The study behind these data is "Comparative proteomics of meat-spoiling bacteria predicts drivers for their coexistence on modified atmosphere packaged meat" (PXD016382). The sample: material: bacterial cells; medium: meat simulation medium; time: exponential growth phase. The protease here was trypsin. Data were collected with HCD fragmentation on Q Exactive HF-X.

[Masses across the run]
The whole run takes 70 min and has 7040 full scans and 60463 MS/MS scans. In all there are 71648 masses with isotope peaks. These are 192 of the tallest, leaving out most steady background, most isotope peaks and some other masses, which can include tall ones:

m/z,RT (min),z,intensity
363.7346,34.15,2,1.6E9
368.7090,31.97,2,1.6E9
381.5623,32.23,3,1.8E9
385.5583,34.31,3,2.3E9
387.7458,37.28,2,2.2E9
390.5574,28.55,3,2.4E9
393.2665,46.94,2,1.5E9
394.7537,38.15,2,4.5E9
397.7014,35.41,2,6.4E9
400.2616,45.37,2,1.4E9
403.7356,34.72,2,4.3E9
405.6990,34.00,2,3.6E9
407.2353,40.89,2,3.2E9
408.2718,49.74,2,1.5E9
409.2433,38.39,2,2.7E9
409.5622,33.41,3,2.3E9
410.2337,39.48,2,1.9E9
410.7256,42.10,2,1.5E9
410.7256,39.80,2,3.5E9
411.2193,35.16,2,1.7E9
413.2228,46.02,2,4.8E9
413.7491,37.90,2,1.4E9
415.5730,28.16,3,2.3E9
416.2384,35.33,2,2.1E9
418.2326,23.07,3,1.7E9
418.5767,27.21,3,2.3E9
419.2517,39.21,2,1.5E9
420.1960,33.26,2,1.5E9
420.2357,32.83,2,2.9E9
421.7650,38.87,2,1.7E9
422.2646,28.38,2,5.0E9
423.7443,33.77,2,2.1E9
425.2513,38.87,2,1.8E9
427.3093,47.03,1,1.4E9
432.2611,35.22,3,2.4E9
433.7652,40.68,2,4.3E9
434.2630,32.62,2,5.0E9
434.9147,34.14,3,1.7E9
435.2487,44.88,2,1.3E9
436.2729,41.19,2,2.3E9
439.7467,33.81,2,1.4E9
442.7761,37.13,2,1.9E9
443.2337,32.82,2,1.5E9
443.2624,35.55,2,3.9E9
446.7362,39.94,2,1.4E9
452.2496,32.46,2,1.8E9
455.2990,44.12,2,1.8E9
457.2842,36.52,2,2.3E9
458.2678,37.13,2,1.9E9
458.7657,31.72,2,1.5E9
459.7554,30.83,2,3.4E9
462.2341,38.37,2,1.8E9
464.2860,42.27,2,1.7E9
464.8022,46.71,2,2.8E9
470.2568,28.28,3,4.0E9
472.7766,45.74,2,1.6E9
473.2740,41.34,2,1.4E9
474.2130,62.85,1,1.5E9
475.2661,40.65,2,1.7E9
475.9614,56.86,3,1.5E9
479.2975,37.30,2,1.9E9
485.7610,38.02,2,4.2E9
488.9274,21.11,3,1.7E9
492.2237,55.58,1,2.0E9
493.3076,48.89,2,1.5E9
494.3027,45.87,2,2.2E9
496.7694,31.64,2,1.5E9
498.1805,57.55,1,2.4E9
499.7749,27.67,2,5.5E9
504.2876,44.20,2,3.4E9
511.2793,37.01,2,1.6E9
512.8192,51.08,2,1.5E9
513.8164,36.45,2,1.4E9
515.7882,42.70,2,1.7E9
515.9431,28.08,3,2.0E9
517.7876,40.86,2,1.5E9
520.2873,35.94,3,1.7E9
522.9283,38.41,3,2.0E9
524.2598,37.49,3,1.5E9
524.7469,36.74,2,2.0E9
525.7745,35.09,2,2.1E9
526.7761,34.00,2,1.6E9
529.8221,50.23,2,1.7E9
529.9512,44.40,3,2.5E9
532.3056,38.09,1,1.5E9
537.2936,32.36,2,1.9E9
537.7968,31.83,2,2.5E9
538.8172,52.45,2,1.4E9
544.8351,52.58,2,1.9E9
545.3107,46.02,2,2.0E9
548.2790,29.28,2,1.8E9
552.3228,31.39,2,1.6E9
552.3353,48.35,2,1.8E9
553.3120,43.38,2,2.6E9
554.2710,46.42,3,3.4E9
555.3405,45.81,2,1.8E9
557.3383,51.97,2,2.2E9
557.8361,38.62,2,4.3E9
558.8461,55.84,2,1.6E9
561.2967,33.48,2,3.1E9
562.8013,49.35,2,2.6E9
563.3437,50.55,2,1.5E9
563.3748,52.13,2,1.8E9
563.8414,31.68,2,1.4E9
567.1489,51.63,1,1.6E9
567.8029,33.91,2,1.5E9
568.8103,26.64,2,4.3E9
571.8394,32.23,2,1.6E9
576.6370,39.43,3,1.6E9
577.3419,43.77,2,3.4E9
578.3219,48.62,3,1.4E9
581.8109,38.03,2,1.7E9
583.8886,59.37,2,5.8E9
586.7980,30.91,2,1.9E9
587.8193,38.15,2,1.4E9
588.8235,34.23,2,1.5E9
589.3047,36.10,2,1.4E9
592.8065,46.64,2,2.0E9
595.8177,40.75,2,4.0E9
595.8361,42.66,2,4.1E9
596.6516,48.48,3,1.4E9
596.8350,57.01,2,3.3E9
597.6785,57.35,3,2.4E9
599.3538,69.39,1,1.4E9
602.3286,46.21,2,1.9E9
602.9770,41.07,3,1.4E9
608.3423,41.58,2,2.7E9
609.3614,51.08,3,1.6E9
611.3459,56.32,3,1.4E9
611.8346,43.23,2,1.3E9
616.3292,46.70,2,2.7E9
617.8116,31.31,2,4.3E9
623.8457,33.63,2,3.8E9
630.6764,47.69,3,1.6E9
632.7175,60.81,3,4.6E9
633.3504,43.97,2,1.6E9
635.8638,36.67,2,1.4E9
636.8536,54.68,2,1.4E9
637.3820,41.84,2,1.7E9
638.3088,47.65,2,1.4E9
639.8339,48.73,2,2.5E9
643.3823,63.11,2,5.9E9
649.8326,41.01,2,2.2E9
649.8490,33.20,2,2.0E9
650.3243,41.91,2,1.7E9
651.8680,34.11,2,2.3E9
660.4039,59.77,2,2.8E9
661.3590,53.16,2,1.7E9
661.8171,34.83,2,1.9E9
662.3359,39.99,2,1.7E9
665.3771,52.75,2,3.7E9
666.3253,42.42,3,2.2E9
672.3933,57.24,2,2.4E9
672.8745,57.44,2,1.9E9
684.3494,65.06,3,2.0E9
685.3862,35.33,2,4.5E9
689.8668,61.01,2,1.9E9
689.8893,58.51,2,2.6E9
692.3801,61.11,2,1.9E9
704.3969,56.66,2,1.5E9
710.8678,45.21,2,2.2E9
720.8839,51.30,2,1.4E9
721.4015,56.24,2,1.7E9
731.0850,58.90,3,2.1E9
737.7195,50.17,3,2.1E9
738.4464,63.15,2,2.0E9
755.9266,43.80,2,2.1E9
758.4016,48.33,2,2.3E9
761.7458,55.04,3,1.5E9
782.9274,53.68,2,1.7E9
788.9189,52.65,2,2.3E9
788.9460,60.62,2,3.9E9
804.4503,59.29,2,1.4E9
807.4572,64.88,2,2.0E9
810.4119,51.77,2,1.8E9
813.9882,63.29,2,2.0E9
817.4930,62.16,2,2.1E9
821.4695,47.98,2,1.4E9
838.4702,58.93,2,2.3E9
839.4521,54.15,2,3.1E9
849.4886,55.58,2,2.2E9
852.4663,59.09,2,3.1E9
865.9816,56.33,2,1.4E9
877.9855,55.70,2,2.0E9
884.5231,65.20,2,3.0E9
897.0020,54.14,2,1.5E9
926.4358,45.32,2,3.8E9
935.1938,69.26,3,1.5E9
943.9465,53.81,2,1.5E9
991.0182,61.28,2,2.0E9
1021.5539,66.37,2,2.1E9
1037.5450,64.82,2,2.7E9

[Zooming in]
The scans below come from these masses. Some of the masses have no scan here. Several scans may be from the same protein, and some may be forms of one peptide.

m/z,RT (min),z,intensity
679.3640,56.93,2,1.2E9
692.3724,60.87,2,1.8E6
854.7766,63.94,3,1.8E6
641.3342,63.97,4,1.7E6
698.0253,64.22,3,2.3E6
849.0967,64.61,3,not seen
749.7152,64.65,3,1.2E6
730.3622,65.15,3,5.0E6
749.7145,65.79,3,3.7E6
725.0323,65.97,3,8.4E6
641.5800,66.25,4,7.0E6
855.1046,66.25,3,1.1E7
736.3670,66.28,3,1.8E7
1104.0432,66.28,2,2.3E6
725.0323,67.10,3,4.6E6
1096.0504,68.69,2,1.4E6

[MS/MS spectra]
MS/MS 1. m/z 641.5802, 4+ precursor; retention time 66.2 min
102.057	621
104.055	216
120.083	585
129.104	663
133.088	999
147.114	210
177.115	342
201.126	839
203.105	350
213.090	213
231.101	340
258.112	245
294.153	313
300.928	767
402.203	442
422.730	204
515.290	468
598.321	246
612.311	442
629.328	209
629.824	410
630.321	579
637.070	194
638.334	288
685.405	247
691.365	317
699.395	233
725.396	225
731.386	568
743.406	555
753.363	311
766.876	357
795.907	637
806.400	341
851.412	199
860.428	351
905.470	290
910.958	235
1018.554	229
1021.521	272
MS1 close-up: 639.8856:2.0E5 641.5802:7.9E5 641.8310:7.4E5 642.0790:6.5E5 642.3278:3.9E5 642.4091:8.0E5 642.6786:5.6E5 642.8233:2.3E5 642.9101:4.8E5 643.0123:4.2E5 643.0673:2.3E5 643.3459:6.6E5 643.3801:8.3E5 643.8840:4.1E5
Assigned peaks:
- 102.06: Imm-E
- 104.06: Imm-M
- 120.08: Imm-F
- 129.10: y1-H2O
- 147.11: y1
- 201.13: a2
- 203.11: internal TE-CO
- 213.09: internal TE-H2O
- 231.10: internal TE
- 258.11: internal QE
- 294.15: y2
- 402.20: internal KN(deam)GT
- 422.73: b8 2+
- 612.31: b6-H2O
- 629.33: y10-H2O 2+
- 629.82: y10-NH3 2+
- 630.32: b6
- 638.33: y10 2+
- 691.37: y5
- 725.40: b7-H2O
- 731.39: y12 2+
- 743.41: b7
- 795.91: y13 2+
- 806.40: y6
- 860.43: y14 2+
- 905.47: y7
- 910.96: y15 2+
- 1018.55: y8
Best hit: DLKN(deam)GTLTEESVQEIVDHFIM(ox)K
Confidence: fairly confident
Protein: Formate acetyltransferase (pflB, A0A2X0QM41)

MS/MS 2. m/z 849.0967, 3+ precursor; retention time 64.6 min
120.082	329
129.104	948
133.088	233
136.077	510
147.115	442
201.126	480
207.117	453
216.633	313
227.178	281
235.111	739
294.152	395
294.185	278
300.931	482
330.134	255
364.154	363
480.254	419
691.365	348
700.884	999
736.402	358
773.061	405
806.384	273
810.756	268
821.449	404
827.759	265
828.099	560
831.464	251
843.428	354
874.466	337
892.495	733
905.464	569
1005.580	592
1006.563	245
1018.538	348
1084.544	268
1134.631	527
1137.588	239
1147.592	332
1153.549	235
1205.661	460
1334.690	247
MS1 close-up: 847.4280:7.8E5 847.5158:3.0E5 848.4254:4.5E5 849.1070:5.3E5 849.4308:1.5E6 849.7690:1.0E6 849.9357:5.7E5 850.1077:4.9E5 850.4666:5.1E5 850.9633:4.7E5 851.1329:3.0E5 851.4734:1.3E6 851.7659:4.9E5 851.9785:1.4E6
Assigned peaks:
- 120.08: Imm-F
- 129.10: y1-H2O
- 147.12: y1
- 201.13: a2
- 294.15: y2
- 691.37: y5
- 773.06: y20 3+
- 806.38: y6
- 810.76: y21 3+
- 827.76: prec-CH4SO 3+
- 828.10: prec-CH4SO 3+ 13C
- 843.43: prec-NH3 3+
- 905.46: y7
- 1018.54: y8
- 1084.54: b10
- 1147.59: y9
- 1153.55: b11-H2O
Best hit: DLKN(-nh3)GTLTEESVQEIVDHFIM(ox)K
Confidence: doubtful
Protein: Formate acetyltransferase (pflB, A0A2X0QM41), if the peptide is right

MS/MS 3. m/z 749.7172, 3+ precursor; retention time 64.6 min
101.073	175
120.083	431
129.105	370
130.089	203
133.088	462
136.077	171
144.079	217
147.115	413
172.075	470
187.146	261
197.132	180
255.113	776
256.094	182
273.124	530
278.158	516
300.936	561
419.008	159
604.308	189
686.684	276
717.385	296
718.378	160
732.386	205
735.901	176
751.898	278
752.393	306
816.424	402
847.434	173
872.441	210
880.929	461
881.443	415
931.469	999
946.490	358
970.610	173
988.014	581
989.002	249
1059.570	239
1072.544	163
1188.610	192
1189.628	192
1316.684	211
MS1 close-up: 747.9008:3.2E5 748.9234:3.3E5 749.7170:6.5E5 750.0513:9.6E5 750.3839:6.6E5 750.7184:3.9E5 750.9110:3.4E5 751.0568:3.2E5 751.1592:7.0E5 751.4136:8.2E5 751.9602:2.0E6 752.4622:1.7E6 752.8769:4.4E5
Assigned peaks:
- 101.07: Imm-Q
- 120.08: Imm-F
- 129.11: y1-H2O
- 130.09: y1-NH3
- 144.08: a2
- 147.12: y1
- 172.08: b2
- 255.11: b3-H2O
- 256.09: b3-NH3
- 273.12: b3
- 278.16: y2
- 732.39: y5
- 751.90: y12 2+
- 752.39: y12 2+ 13C
- 816.42: y13 2+
- 847.43: y6
- 872.44: y14-NH3 2+
- 880.93: y14 2+
- 931.47: y15 2+
- 946.49: y7
- 988.01: y16 2+
- 1059.57: y8
- 1188.61: y9
- 1316.68: y10
Best hit: NGTLTEESVQEIVDH(cam)FIMK
Confidence: leaning
Protein: Formate acetyltransferase (pflB, A0A2X0QM41), if the peptide is right

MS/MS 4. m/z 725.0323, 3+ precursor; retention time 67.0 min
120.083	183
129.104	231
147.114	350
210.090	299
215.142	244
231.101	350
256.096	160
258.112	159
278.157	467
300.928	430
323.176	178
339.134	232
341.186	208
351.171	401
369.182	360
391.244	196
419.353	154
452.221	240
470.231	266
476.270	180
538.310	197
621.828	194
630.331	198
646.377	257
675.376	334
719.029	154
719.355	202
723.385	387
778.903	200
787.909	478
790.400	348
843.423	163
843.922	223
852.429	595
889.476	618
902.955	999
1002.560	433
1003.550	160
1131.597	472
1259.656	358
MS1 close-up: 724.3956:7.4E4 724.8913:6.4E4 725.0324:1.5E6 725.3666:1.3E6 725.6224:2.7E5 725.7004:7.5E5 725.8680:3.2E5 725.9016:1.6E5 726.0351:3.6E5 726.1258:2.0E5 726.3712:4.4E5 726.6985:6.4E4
Assigned peaks:
- 120.08: Imm-F
- 129.10: y1-H2O
- 147.11: y1
- 215.14: internal TL
- 231.10: internal TE
- 256.10: b3
- 258.11: internal QE
- 278.16: y2
- 341.19: a4
- 351.17: b4-H2O
- 369.18: b4
- 391.24: y3
- 452.22: b5-H2O
- 470.23: b5
- 538.31: y4
- 621.83: y10-NH3 2+
- 630.33: y10 2+
- 675.38: y5
- 719.03: prec-H2O 3+
- 719.36: prec-NH3 3+
- 723.39: y12 2+
- 778.90: y13-H2O 2+
- 787.91: y13 2+
- 790.40: y6
- 843.42: y14-H2O 2+
- 843.92: y14-NH3 2+
- 852.43: y14 2+
- 889.48: y7
- 902.96: y15 2+
- 1002.56: y8
- 1131.60: y9
- 1259.66: y10
Best hit: N(-nh3)GTLTEESVQEIVDHFIMK
Confidence: leaning
Protein: Formate acetyltransferase (pflB, A0A2X0QM41), if the peptide is right

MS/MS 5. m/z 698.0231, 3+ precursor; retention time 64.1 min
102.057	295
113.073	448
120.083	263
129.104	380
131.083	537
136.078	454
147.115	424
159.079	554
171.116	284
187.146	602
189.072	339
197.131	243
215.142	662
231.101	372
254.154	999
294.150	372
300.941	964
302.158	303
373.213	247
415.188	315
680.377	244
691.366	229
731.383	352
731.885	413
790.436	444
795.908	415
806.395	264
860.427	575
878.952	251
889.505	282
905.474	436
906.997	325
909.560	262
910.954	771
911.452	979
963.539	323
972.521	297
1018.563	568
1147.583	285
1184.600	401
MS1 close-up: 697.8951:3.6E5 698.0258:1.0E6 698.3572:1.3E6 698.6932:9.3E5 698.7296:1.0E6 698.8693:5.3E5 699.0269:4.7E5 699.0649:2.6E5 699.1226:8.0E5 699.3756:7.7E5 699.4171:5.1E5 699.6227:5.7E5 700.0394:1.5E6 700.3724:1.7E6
Compared with scan 1, the neutral mass is about 471.24 Da lighter. The peaks in common include scan 1's y5, y6, y7, y8, y12 2+, y13 2+, y14 2+ and y15 2+. Shifted by that mass: scan 1's b6 to 159.08 (b2 here).
Assigned peaks:
- 102.06: Imm-E
- 120.08: Imm-F
- 129.10: y1-H2O
- 131.08: a2
- 147.12: y1
- 159.08: b2
- 254.15: b3-H2O
- 294.15: y2
- 373.21: b4
- 691.37: y5
- 731.38: y12 2+
- 731.89: y12 2+ 13C
- 795.91: y13 2+
- 806.40: y6
- 860.43: y14 2+
- 878.95: y15-CH4SO 2+
- 905.47: y7
- 910.95: y15 2+
- 911.45: y15 2+ 13C
- 1018.56: y8
- 1147.58: y9
Best hit: GTLTEESVQEIVDHFIM(ox)K
Confidence: confident
Protein: Formate acetyltransferase (pflB, A0A2X0QM41)

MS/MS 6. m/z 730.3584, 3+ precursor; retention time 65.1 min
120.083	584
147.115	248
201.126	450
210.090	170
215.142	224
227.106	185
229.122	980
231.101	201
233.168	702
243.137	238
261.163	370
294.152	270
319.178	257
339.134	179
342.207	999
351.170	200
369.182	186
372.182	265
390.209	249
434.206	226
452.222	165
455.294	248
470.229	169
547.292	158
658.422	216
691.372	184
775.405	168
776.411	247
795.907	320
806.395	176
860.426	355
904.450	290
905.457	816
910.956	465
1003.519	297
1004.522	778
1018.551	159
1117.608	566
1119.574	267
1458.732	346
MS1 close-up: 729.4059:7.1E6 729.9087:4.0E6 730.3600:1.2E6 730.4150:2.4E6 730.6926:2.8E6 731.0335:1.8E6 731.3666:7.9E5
Compared with scan 5, the neutral mass is about 97.01 Da heavier. Shared peaks include that scan's y2, y5, y6, y7, y8, y13 2+, y14 2+ and y15 2+. Moved by the same mass: that scan's b4 to 470.23 (b5 here).
Assigned peaks:
- 120.08: Imm-F
- 147.12: y1
- 294.15: y2
- 342.21: internal EIV
- 351.17: b4-H2O
- 369.18: b4
- 390.21: y3-NH3
- 452.22: b5-H2O
- 470.23: b5
- 691.37: y5
- 795.91: y13 2+
- 806.40: y6
- 860.43: y14 2+
- 905.46: y7
- 910.96: y15 2+
- 1018.55: y8
Best hit: N(-nh3)GTLTEESVQEIVDHFIM(ox)K
Confidence: leaning
Protein: Formate acetyltransferase (pflB, A0A2X0QM41), if the peptide is right

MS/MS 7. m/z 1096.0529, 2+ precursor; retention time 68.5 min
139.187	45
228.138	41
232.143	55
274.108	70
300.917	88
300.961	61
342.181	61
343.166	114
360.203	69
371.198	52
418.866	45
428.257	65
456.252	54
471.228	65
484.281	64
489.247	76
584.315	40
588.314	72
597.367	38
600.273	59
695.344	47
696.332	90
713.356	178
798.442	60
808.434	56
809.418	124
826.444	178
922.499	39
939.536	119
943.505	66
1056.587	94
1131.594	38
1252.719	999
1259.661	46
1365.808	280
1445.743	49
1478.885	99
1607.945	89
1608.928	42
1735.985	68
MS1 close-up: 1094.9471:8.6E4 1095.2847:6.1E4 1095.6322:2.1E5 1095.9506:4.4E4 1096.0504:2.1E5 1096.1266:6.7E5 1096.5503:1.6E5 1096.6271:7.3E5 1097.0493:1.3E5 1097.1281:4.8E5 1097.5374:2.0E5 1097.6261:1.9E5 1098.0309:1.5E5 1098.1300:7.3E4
Assigned peaks:
- 274.11: b3
- 1131.59: y9
- 1259.66: y10
- 1445.74: y12
Best hit: N(deam)GTLTEESVQEIVDHFIMK
Confidence: tentative
Protein: Formate acetyltransferase (pflB, A0A2X0QM41), if the peptide is right

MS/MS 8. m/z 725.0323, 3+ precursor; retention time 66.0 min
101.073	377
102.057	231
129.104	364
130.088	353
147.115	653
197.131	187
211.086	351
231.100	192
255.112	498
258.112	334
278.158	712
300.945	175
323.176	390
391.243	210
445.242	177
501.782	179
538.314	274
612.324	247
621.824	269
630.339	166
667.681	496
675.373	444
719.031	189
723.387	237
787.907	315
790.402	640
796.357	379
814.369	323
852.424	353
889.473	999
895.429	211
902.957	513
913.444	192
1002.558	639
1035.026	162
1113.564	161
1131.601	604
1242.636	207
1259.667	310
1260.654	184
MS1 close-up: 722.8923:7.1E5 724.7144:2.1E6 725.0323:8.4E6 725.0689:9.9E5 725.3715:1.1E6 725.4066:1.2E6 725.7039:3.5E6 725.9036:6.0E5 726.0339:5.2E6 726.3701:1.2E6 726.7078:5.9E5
Assigned peaks:
- 101.07: Imm-Q
- 102.06: Imm-E
- 129.10: y1-H2O
- 130.09: y1-NH3
- 147.12: y1
- 231.10: internal TE
- 258.11: internal QE
- 278.16: y2
- 391.24: y3
- 445.24: y7 2+
- 501.78: y8 2+
- 538.31: y4
- 621.82: y10-NH3 2+
- 630.34: y10 2+
- 675.37: y5
- 719.03: prec-H2O 3+
- 723.39: y12 2+
- 787.91: y13 2+
- 790.40: y6
- 852.42: y14 2+
- 889.47: y7
- 902.96: y15 2+
- 1002.56: y8
- 1131.60: y9
- 1242.64: y10-NH3
- 1259.67: y10
Best hit: N(-nh3)GTLTEESVQEIVDHFIMK
Confidence: doubtful
Protein: Formate acetyltransferase (pflB, A0A2X0QM41), if the peptide is right

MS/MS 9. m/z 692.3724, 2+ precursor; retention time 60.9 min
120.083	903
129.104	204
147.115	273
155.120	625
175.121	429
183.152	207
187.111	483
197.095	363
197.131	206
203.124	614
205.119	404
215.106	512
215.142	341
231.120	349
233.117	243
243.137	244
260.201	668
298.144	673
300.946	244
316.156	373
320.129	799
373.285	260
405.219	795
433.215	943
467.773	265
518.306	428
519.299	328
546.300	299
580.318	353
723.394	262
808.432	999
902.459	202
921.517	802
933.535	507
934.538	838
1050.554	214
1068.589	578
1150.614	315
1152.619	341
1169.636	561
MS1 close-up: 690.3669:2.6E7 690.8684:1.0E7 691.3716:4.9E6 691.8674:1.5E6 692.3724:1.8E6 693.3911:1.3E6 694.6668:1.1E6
Assigned peaks:
- 120.08: Imm-F
- 175.12: y1
- 187.11: a2
- 197.10: b2-H2O
- 215.11: b2
- 298.14: b3-H2O
- 316.16: b3
- 580.32: y4
- 808.43: y6
- 921.52: y7
- 1068.59: y8
- 1152.62: y9-NH3
- 1169.64: y9
Best hit: (+26)-TSTFLDIYIER
Confidence: fairly confident
Protein: Formate acetyltransferase (pflB, A0A2X0QM41)

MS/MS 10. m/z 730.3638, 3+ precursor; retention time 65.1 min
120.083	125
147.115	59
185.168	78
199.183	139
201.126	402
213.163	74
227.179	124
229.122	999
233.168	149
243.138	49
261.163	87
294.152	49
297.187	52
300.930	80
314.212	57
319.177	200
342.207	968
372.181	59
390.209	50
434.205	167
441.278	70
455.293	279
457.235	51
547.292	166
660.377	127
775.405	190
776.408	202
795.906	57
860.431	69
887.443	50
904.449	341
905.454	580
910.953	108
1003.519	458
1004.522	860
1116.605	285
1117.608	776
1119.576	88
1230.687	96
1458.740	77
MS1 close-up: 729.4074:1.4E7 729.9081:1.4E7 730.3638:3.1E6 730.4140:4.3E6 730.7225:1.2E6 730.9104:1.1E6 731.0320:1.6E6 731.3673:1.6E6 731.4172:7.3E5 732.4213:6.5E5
Assigned peaks:
- 120.08: Imm-F
- 147.12: y1
- 294.15: y2
- 390.21: y3-NH3
- 795.91: y13 2+
- 860.43: y14 2+
- 910.95: y15 2+
Best hit: N(-nh3)GTLTEESVQEIVDHFIM(ox)K
Confidence: doubtful
Protein: Formate acetyltransferase (pflB, A0A2X0QM41), if the peptide is right

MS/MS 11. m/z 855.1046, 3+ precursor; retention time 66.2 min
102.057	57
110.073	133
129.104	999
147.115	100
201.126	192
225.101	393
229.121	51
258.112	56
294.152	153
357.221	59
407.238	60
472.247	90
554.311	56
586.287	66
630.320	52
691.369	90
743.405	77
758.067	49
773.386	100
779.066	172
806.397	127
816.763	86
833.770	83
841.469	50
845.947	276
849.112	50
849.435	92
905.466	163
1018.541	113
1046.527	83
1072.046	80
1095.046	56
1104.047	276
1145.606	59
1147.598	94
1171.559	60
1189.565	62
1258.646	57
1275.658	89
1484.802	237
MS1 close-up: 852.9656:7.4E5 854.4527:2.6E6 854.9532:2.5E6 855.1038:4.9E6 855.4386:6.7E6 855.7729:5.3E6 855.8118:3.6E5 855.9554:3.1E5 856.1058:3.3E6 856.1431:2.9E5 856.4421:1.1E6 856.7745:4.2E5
Same neutral mass as scan 1, in a different charge state and at about the same time. Shared peaks include scan 1's b6, b7, y1, y2, y5, y6 and y7.
Assigned peaks:
- 102.06: Imm-E
- 110.07: Imm-H
- 129.10: y1-H2O
- 147.12: y1
- 201.13: a2
- 229.12: b2
- 258.11: internal QE
- 294.15: y2
- 357.22: b3
- 407.24: y3
- 472.25: b4
- 554.31: y4
- 586.29: b11-H2O 2+
- 630.32: b6
- 691.37: y5
- 743.41: b7
- 773.39: b14 2+
- 779.07: y20 3+
- 806.40: y6
- 816.76: y21 3+
- 833.77: prec-CH4SO 3+
- 841.47: y7-CH4SO
- 849.44: prec-NH3 3+
- 905.47: y7
- 1046.53: y18 2+
- 1072.05: y19-CH4SO 2+
- 1095.05: y19-H2O 2+
- 1104.05: y19 2+
- 1147.60: y9
- 1171.56: b11-H2O
- 1189.57: b11
- 1275.66: y10
Best hit: DLKN(deam)GTLTEESVQEIVDHFIM(ox)K
Confidence: confident
Protein: Formate acetyltransferase (pflB, A0A2X0QM41)

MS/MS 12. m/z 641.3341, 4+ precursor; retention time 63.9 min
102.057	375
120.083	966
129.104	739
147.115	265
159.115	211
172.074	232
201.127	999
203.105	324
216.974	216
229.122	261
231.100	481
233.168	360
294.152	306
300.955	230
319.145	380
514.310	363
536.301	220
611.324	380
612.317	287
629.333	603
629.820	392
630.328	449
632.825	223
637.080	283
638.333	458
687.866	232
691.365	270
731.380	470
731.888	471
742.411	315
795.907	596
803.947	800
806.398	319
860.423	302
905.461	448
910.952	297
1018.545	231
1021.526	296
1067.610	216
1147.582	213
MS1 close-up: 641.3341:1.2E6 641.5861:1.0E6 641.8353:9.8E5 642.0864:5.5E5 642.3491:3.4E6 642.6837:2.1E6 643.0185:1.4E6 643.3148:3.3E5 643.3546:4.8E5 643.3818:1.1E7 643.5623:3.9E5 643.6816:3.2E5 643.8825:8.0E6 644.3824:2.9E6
Compared with scan 1, this peptide measures about 0.98 Da lighter. Shared peaks include scan 1's y6, y7, y8, y10 2+, y12 2+, y13 2+, y14 2+ and y15 2+. Shifted by that mass: that scan's b6 to 629.33, b7 to 742.41.
Assigned peaks:
- 102.06: Imm-E
- 120.08: Imm-F
- 129.10: y1-H2O
- 147.12: y1
- 172.07: internal NG
- 201.13: a2
- 203.11: internal TE-CO
- 229.12: b2
- 231.10: internal TE
- 294.15: y2
- 611.32: b6-H2O
- 612.32: b6-NH3
- 629.33: b6
- 629.82: y10-NH3 2+
- 637.08: prec-NH3 4+
- 638.33: y10 2+
- 687.87: y11 2+
- 691.37: y5
- 731.38: y12 2+
- 731.89: y12 2+ 13C
- 742.41: b7
- 795.91: y13 2+
- 806.40: y6
- 860.42: y14 2+
- 905.46: y7
- 910.95: y15 2+
- 1018.55: y8
- 1147.58: y9
Best hit: DLKNGTLTEESVQEIVDHFIM(ox)K
Confidence: confident
Protein: Formate acetyltransferase (pflB, A0A2X0QM41)

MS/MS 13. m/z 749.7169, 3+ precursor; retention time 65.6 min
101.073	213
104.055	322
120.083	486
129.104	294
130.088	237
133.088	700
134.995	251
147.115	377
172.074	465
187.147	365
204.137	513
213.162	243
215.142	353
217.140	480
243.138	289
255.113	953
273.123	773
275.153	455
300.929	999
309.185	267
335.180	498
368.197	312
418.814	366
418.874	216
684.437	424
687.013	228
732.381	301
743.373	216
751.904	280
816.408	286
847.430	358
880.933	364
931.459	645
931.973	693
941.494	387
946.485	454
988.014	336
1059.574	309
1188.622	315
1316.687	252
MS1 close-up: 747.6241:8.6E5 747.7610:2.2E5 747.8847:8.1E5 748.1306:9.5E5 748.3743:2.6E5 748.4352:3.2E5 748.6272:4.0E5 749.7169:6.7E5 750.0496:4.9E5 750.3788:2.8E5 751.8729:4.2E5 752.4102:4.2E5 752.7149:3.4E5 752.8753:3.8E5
Assigned peaks:
- 101.07: Imm-Q
- 104.06: Imm-M
- 120.08: Imm-F
- 129.10: y1-H2O
- 130.09: y1-NH3
- 147.12: y1
- 172.07: b2
- 187.15: internal TL-CO
- 213.16: internal IV
- 215.14: internal TL
- 243.14: internal EI
- 255.11: b3-H2O
- 273.12: b3
- 335.18: y2
- 368.20: b4-H2O
- 732.38: y5
- 743.37: y12-NH3 2+
- 751.90: y12 2+
- 816.41: y13 2+
- 847.43: y6
- 880.93: y14 2+
- 931.46: y15 2+
- 946.49: y7
- 988.01: y16 2+
- 1059.57: y8
- 1188.62: y9
- 1316.69: y10
Best hit: NGTLTEESVQEIVDHFIM(cam)K
Confidence: tentative
Alternatives: NGTLTEESVQEIVDH(cam)FIMK (doubtful)
Protein: Formate acetyltransferase (pflB, A0A2X0QM41), if the peptide is right

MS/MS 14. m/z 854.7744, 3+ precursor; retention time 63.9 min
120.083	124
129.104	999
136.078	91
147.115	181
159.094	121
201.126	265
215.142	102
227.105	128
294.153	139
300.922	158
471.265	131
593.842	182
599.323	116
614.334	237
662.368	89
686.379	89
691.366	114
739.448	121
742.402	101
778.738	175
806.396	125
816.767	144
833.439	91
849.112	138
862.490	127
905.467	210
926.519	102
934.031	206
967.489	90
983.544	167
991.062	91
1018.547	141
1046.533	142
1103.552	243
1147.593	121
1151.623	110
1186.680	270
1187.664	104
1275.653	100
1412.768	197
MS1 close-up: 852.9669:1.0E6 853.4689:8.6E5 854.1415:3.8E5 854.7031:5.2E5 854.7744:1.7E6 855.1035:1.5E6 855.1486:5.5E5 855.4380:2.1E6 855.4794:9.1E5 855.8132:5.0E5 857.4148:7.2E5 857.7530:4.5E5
The same neutral mass as scan 12, in a different charge state and at about the same time. Shared peaks include scan 12's y1, y2, y5, y6, y7, y8 and y9.
Assigned peaks:
- 120.08: Imm-F
- 129.10: y1-H2O
- 147.12: y1
- 201.13: a2
- 294.15: y2
- 471.27: b4
- 691.37: y5
- 742.40: y6-CH4SO
- 778.74: y20 3+
- 806.40: y6
- 833.44: prec-CH4SO 3+
- 905.47: y7
- 967.49: y16 2+
- 1018.55: y8
- 1046.53: y18 2+
- 1103.55: y19 2+
- 1147.59: y9
- 1275.65: y10
Best hit: DLKNGTLTEESVQEIVDHFIM(ox)K
Confidence: confident
Protein: Formate acetyltransferase (pflB, A0A2X0QM41)
Another precursor seems to contribute: FLHTLSNLGPAPEPNLTVLWSTR, charge 3, m/z 855.14; its peaks: y5 662.37, y7 862.49, b8 926.52, b9 983.54, y10 1186.68, y12 1412.77

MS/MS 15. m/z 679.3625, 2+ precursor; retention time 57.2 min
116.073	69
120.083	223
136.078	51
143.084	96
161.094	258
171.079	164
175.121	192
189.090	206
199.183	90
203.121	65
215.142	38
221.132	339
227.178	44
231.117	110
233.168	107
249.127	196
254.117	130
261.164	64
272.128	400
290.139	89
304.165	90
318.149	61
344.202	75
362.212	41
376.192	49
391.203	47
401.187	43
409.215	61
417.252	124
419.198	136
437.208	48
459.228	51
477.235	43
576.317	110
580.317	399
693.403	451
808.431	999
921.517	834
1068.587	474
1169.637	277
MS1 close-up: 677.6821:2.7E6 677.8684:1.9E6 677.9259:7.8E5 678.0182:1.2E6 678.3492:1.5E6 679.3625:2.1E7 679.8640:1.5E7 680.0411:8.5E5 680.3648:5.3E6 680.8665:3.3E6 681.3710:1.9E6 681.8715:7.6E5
Compared with scan 9, the neutral mass is about 26.02 Da lighter. Shared peaks include scan 9's y1, y4, y6, y7, y8 and y9. Moved by the same mass: scan 9's b2 to 189.09, b3 to 290.14.
Assigned peaks:
- 120.08: Imm-F
- 136.08: Imm-Y
- 161.09: a2
- 171.08: b2-H2O
- 175.12: y1
- 189.09: b2
- 221.13: internal TF-CO
- 231.12: internal TF-H2O
- 233.17: internal FL-CO
- 249.13: internal TF
- 261.16: internal FL
- 272.13: b3-H2O
- 290.14: b3
- 304.17: y2
- 344.20: internal TFL-H2O
- 362.21: internal TFL
- 376.19: internal FLD
- 409.22: a4
- 417.25: y3
- 419.20: b4-H2O
- 437.21: b4
- 576.32: y9-H2O 2+
- 580.32: y4
- 693.40: y5
- 808.43: y6
- 921.52: y7
- 1068.59: y8
- 1169.64: y9
Best hit: TSTFLDIYIER
Confidence: confident
Protein: Formate acetyltransferase (pflB, A0A2X0QM41)

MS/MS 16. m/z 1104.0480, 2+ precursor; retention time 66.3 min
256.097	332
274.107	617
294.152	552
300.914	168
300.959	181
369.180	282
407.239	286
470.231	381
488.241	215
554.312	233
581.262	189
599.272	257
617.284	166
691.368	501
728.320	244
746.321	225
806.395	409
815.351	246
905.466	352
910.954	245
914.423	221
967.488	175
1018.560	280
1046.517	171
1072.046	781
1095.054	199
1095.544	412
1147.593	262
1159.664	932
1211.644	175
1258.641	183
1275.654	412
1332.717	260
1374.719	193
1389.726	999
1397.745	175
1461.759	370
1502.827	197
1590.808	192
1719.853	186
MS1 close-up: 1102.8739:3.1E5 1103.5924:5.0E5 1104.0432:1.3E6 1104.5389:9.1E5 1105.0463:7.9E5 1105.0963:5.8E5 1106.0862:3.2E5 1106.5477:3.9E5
Compared with scan 1, the neutral mass is about 356.21 Da lighter. The peaks in common include scan 1's y2, y5, y6, y7, y8 and y15 2+. Moved by the same mass: scan 1's b6 to 274.11 (b3 here).
Assigned peaks:
- 256.10: b3-H2O
- 274.11: b3
- 294.15: y2
- 369.18: b4-H2O
- 407.24: y3
- 470.23: b5-H2O
- 488.24: b5
- 554.31: y4
- 599.27: b6-H2O
- 617.28: b6
- 691.37: y5
- 728.32: b7-H2O
- 746.32: b7
- 806.40: y6
- 815.35: b8-H2O
- 905.47: y7
- 910.95: y15 2+
- 914.42: b9-H2O
- 967.49: y16 2+
- 1018.56: y8
- 1046.52: y18 2+
- 1072.05: prec-CH4SO 2+
- 1095.05: prec-H2O 2+
- 1095.54: prec-NH3 2+
- 1147.59: y9
- 1258.64: y10-NH3
- 1275.65: y10
- 1374.72: y11
- 1461.76: y12
- 1590.81: y13
- 1719.85: y14
Best hit: N(deam)GTLTEESVQEIVDHFIM(ox)K
Confidence: confident
Protein: Formate acetyltransferase (pflB, A0A2X0QM41)

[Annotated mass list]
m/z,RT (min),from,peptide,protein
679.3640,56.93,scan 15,TSTFLDIYIER,pflB
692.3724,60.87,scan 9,(+26)-TSTFLDIYIER,pflB
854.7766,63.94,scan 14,DLKNGTLTEESVQEIVDHFIM(ox)K,pflB
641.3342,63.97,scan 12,DLKNGTLTEESVQEIVDHFIM(ox)K,pflB
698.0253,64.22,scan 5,GTLTEESVQEIVDHFIM(ox)K,pflB
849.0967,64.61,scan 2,DLKN(-nh3)GTLTEESVQEIVDHFIM(ox)K (only a guess),"pflB, if the peptide is right"
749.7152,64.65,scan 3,NGTLTEESVQEIVDH(cam)FIMK (uncertain),"pflB, if the peptide is right"
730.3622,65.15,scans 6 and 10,N(-nh3)GTLTEESVQEIVDHFIM(ox)K (uncertain),"pflB, if the peptide is right"
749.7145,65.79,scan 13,NGTLTEESVQEIVDHFIM(cam)K (only a guess),"pflB, if the peptide is right"
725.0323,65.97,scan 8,N(-nh3)GTLTEESVQEIVDHFIMK (only a guess),"pflB, if the peptide is right"
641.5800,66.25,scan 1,DLKN(deam)GTLTEESVQEIVDHFIM(ox)K,pflB
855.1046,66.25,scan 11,DLKN(deam)GTLTEESVQEIVDHFIM(ox)K,pflB
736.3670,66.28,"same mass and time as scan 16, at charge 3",N(deam)GTLTEESVQEIVDHFIM(ox)K,pflB
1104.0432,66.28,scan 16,N(deam)GTLTEESVQEIVDHFIM(ox)K,pflB
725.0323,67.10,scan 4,N(-nh3)GTLTEESVQEIVDHFIMK (uncertain),"pflB, if the peptide is right"
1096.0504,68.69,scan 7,N(deam)GTLTEESVQEIVDHFIMK (uncertain),"pflB, if the peptide is right"

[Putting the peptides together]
- Scans 1, 5, 9, 11, 12, 14, 15 and 16: 4 peptides of Formate acetyltransferase (pflB, A0A2X0QM41). These scans cover residues 281-313 of its 755 residues. Scans 2, 3, 4, 6, 7, 8, 10 and 13 may belong here too.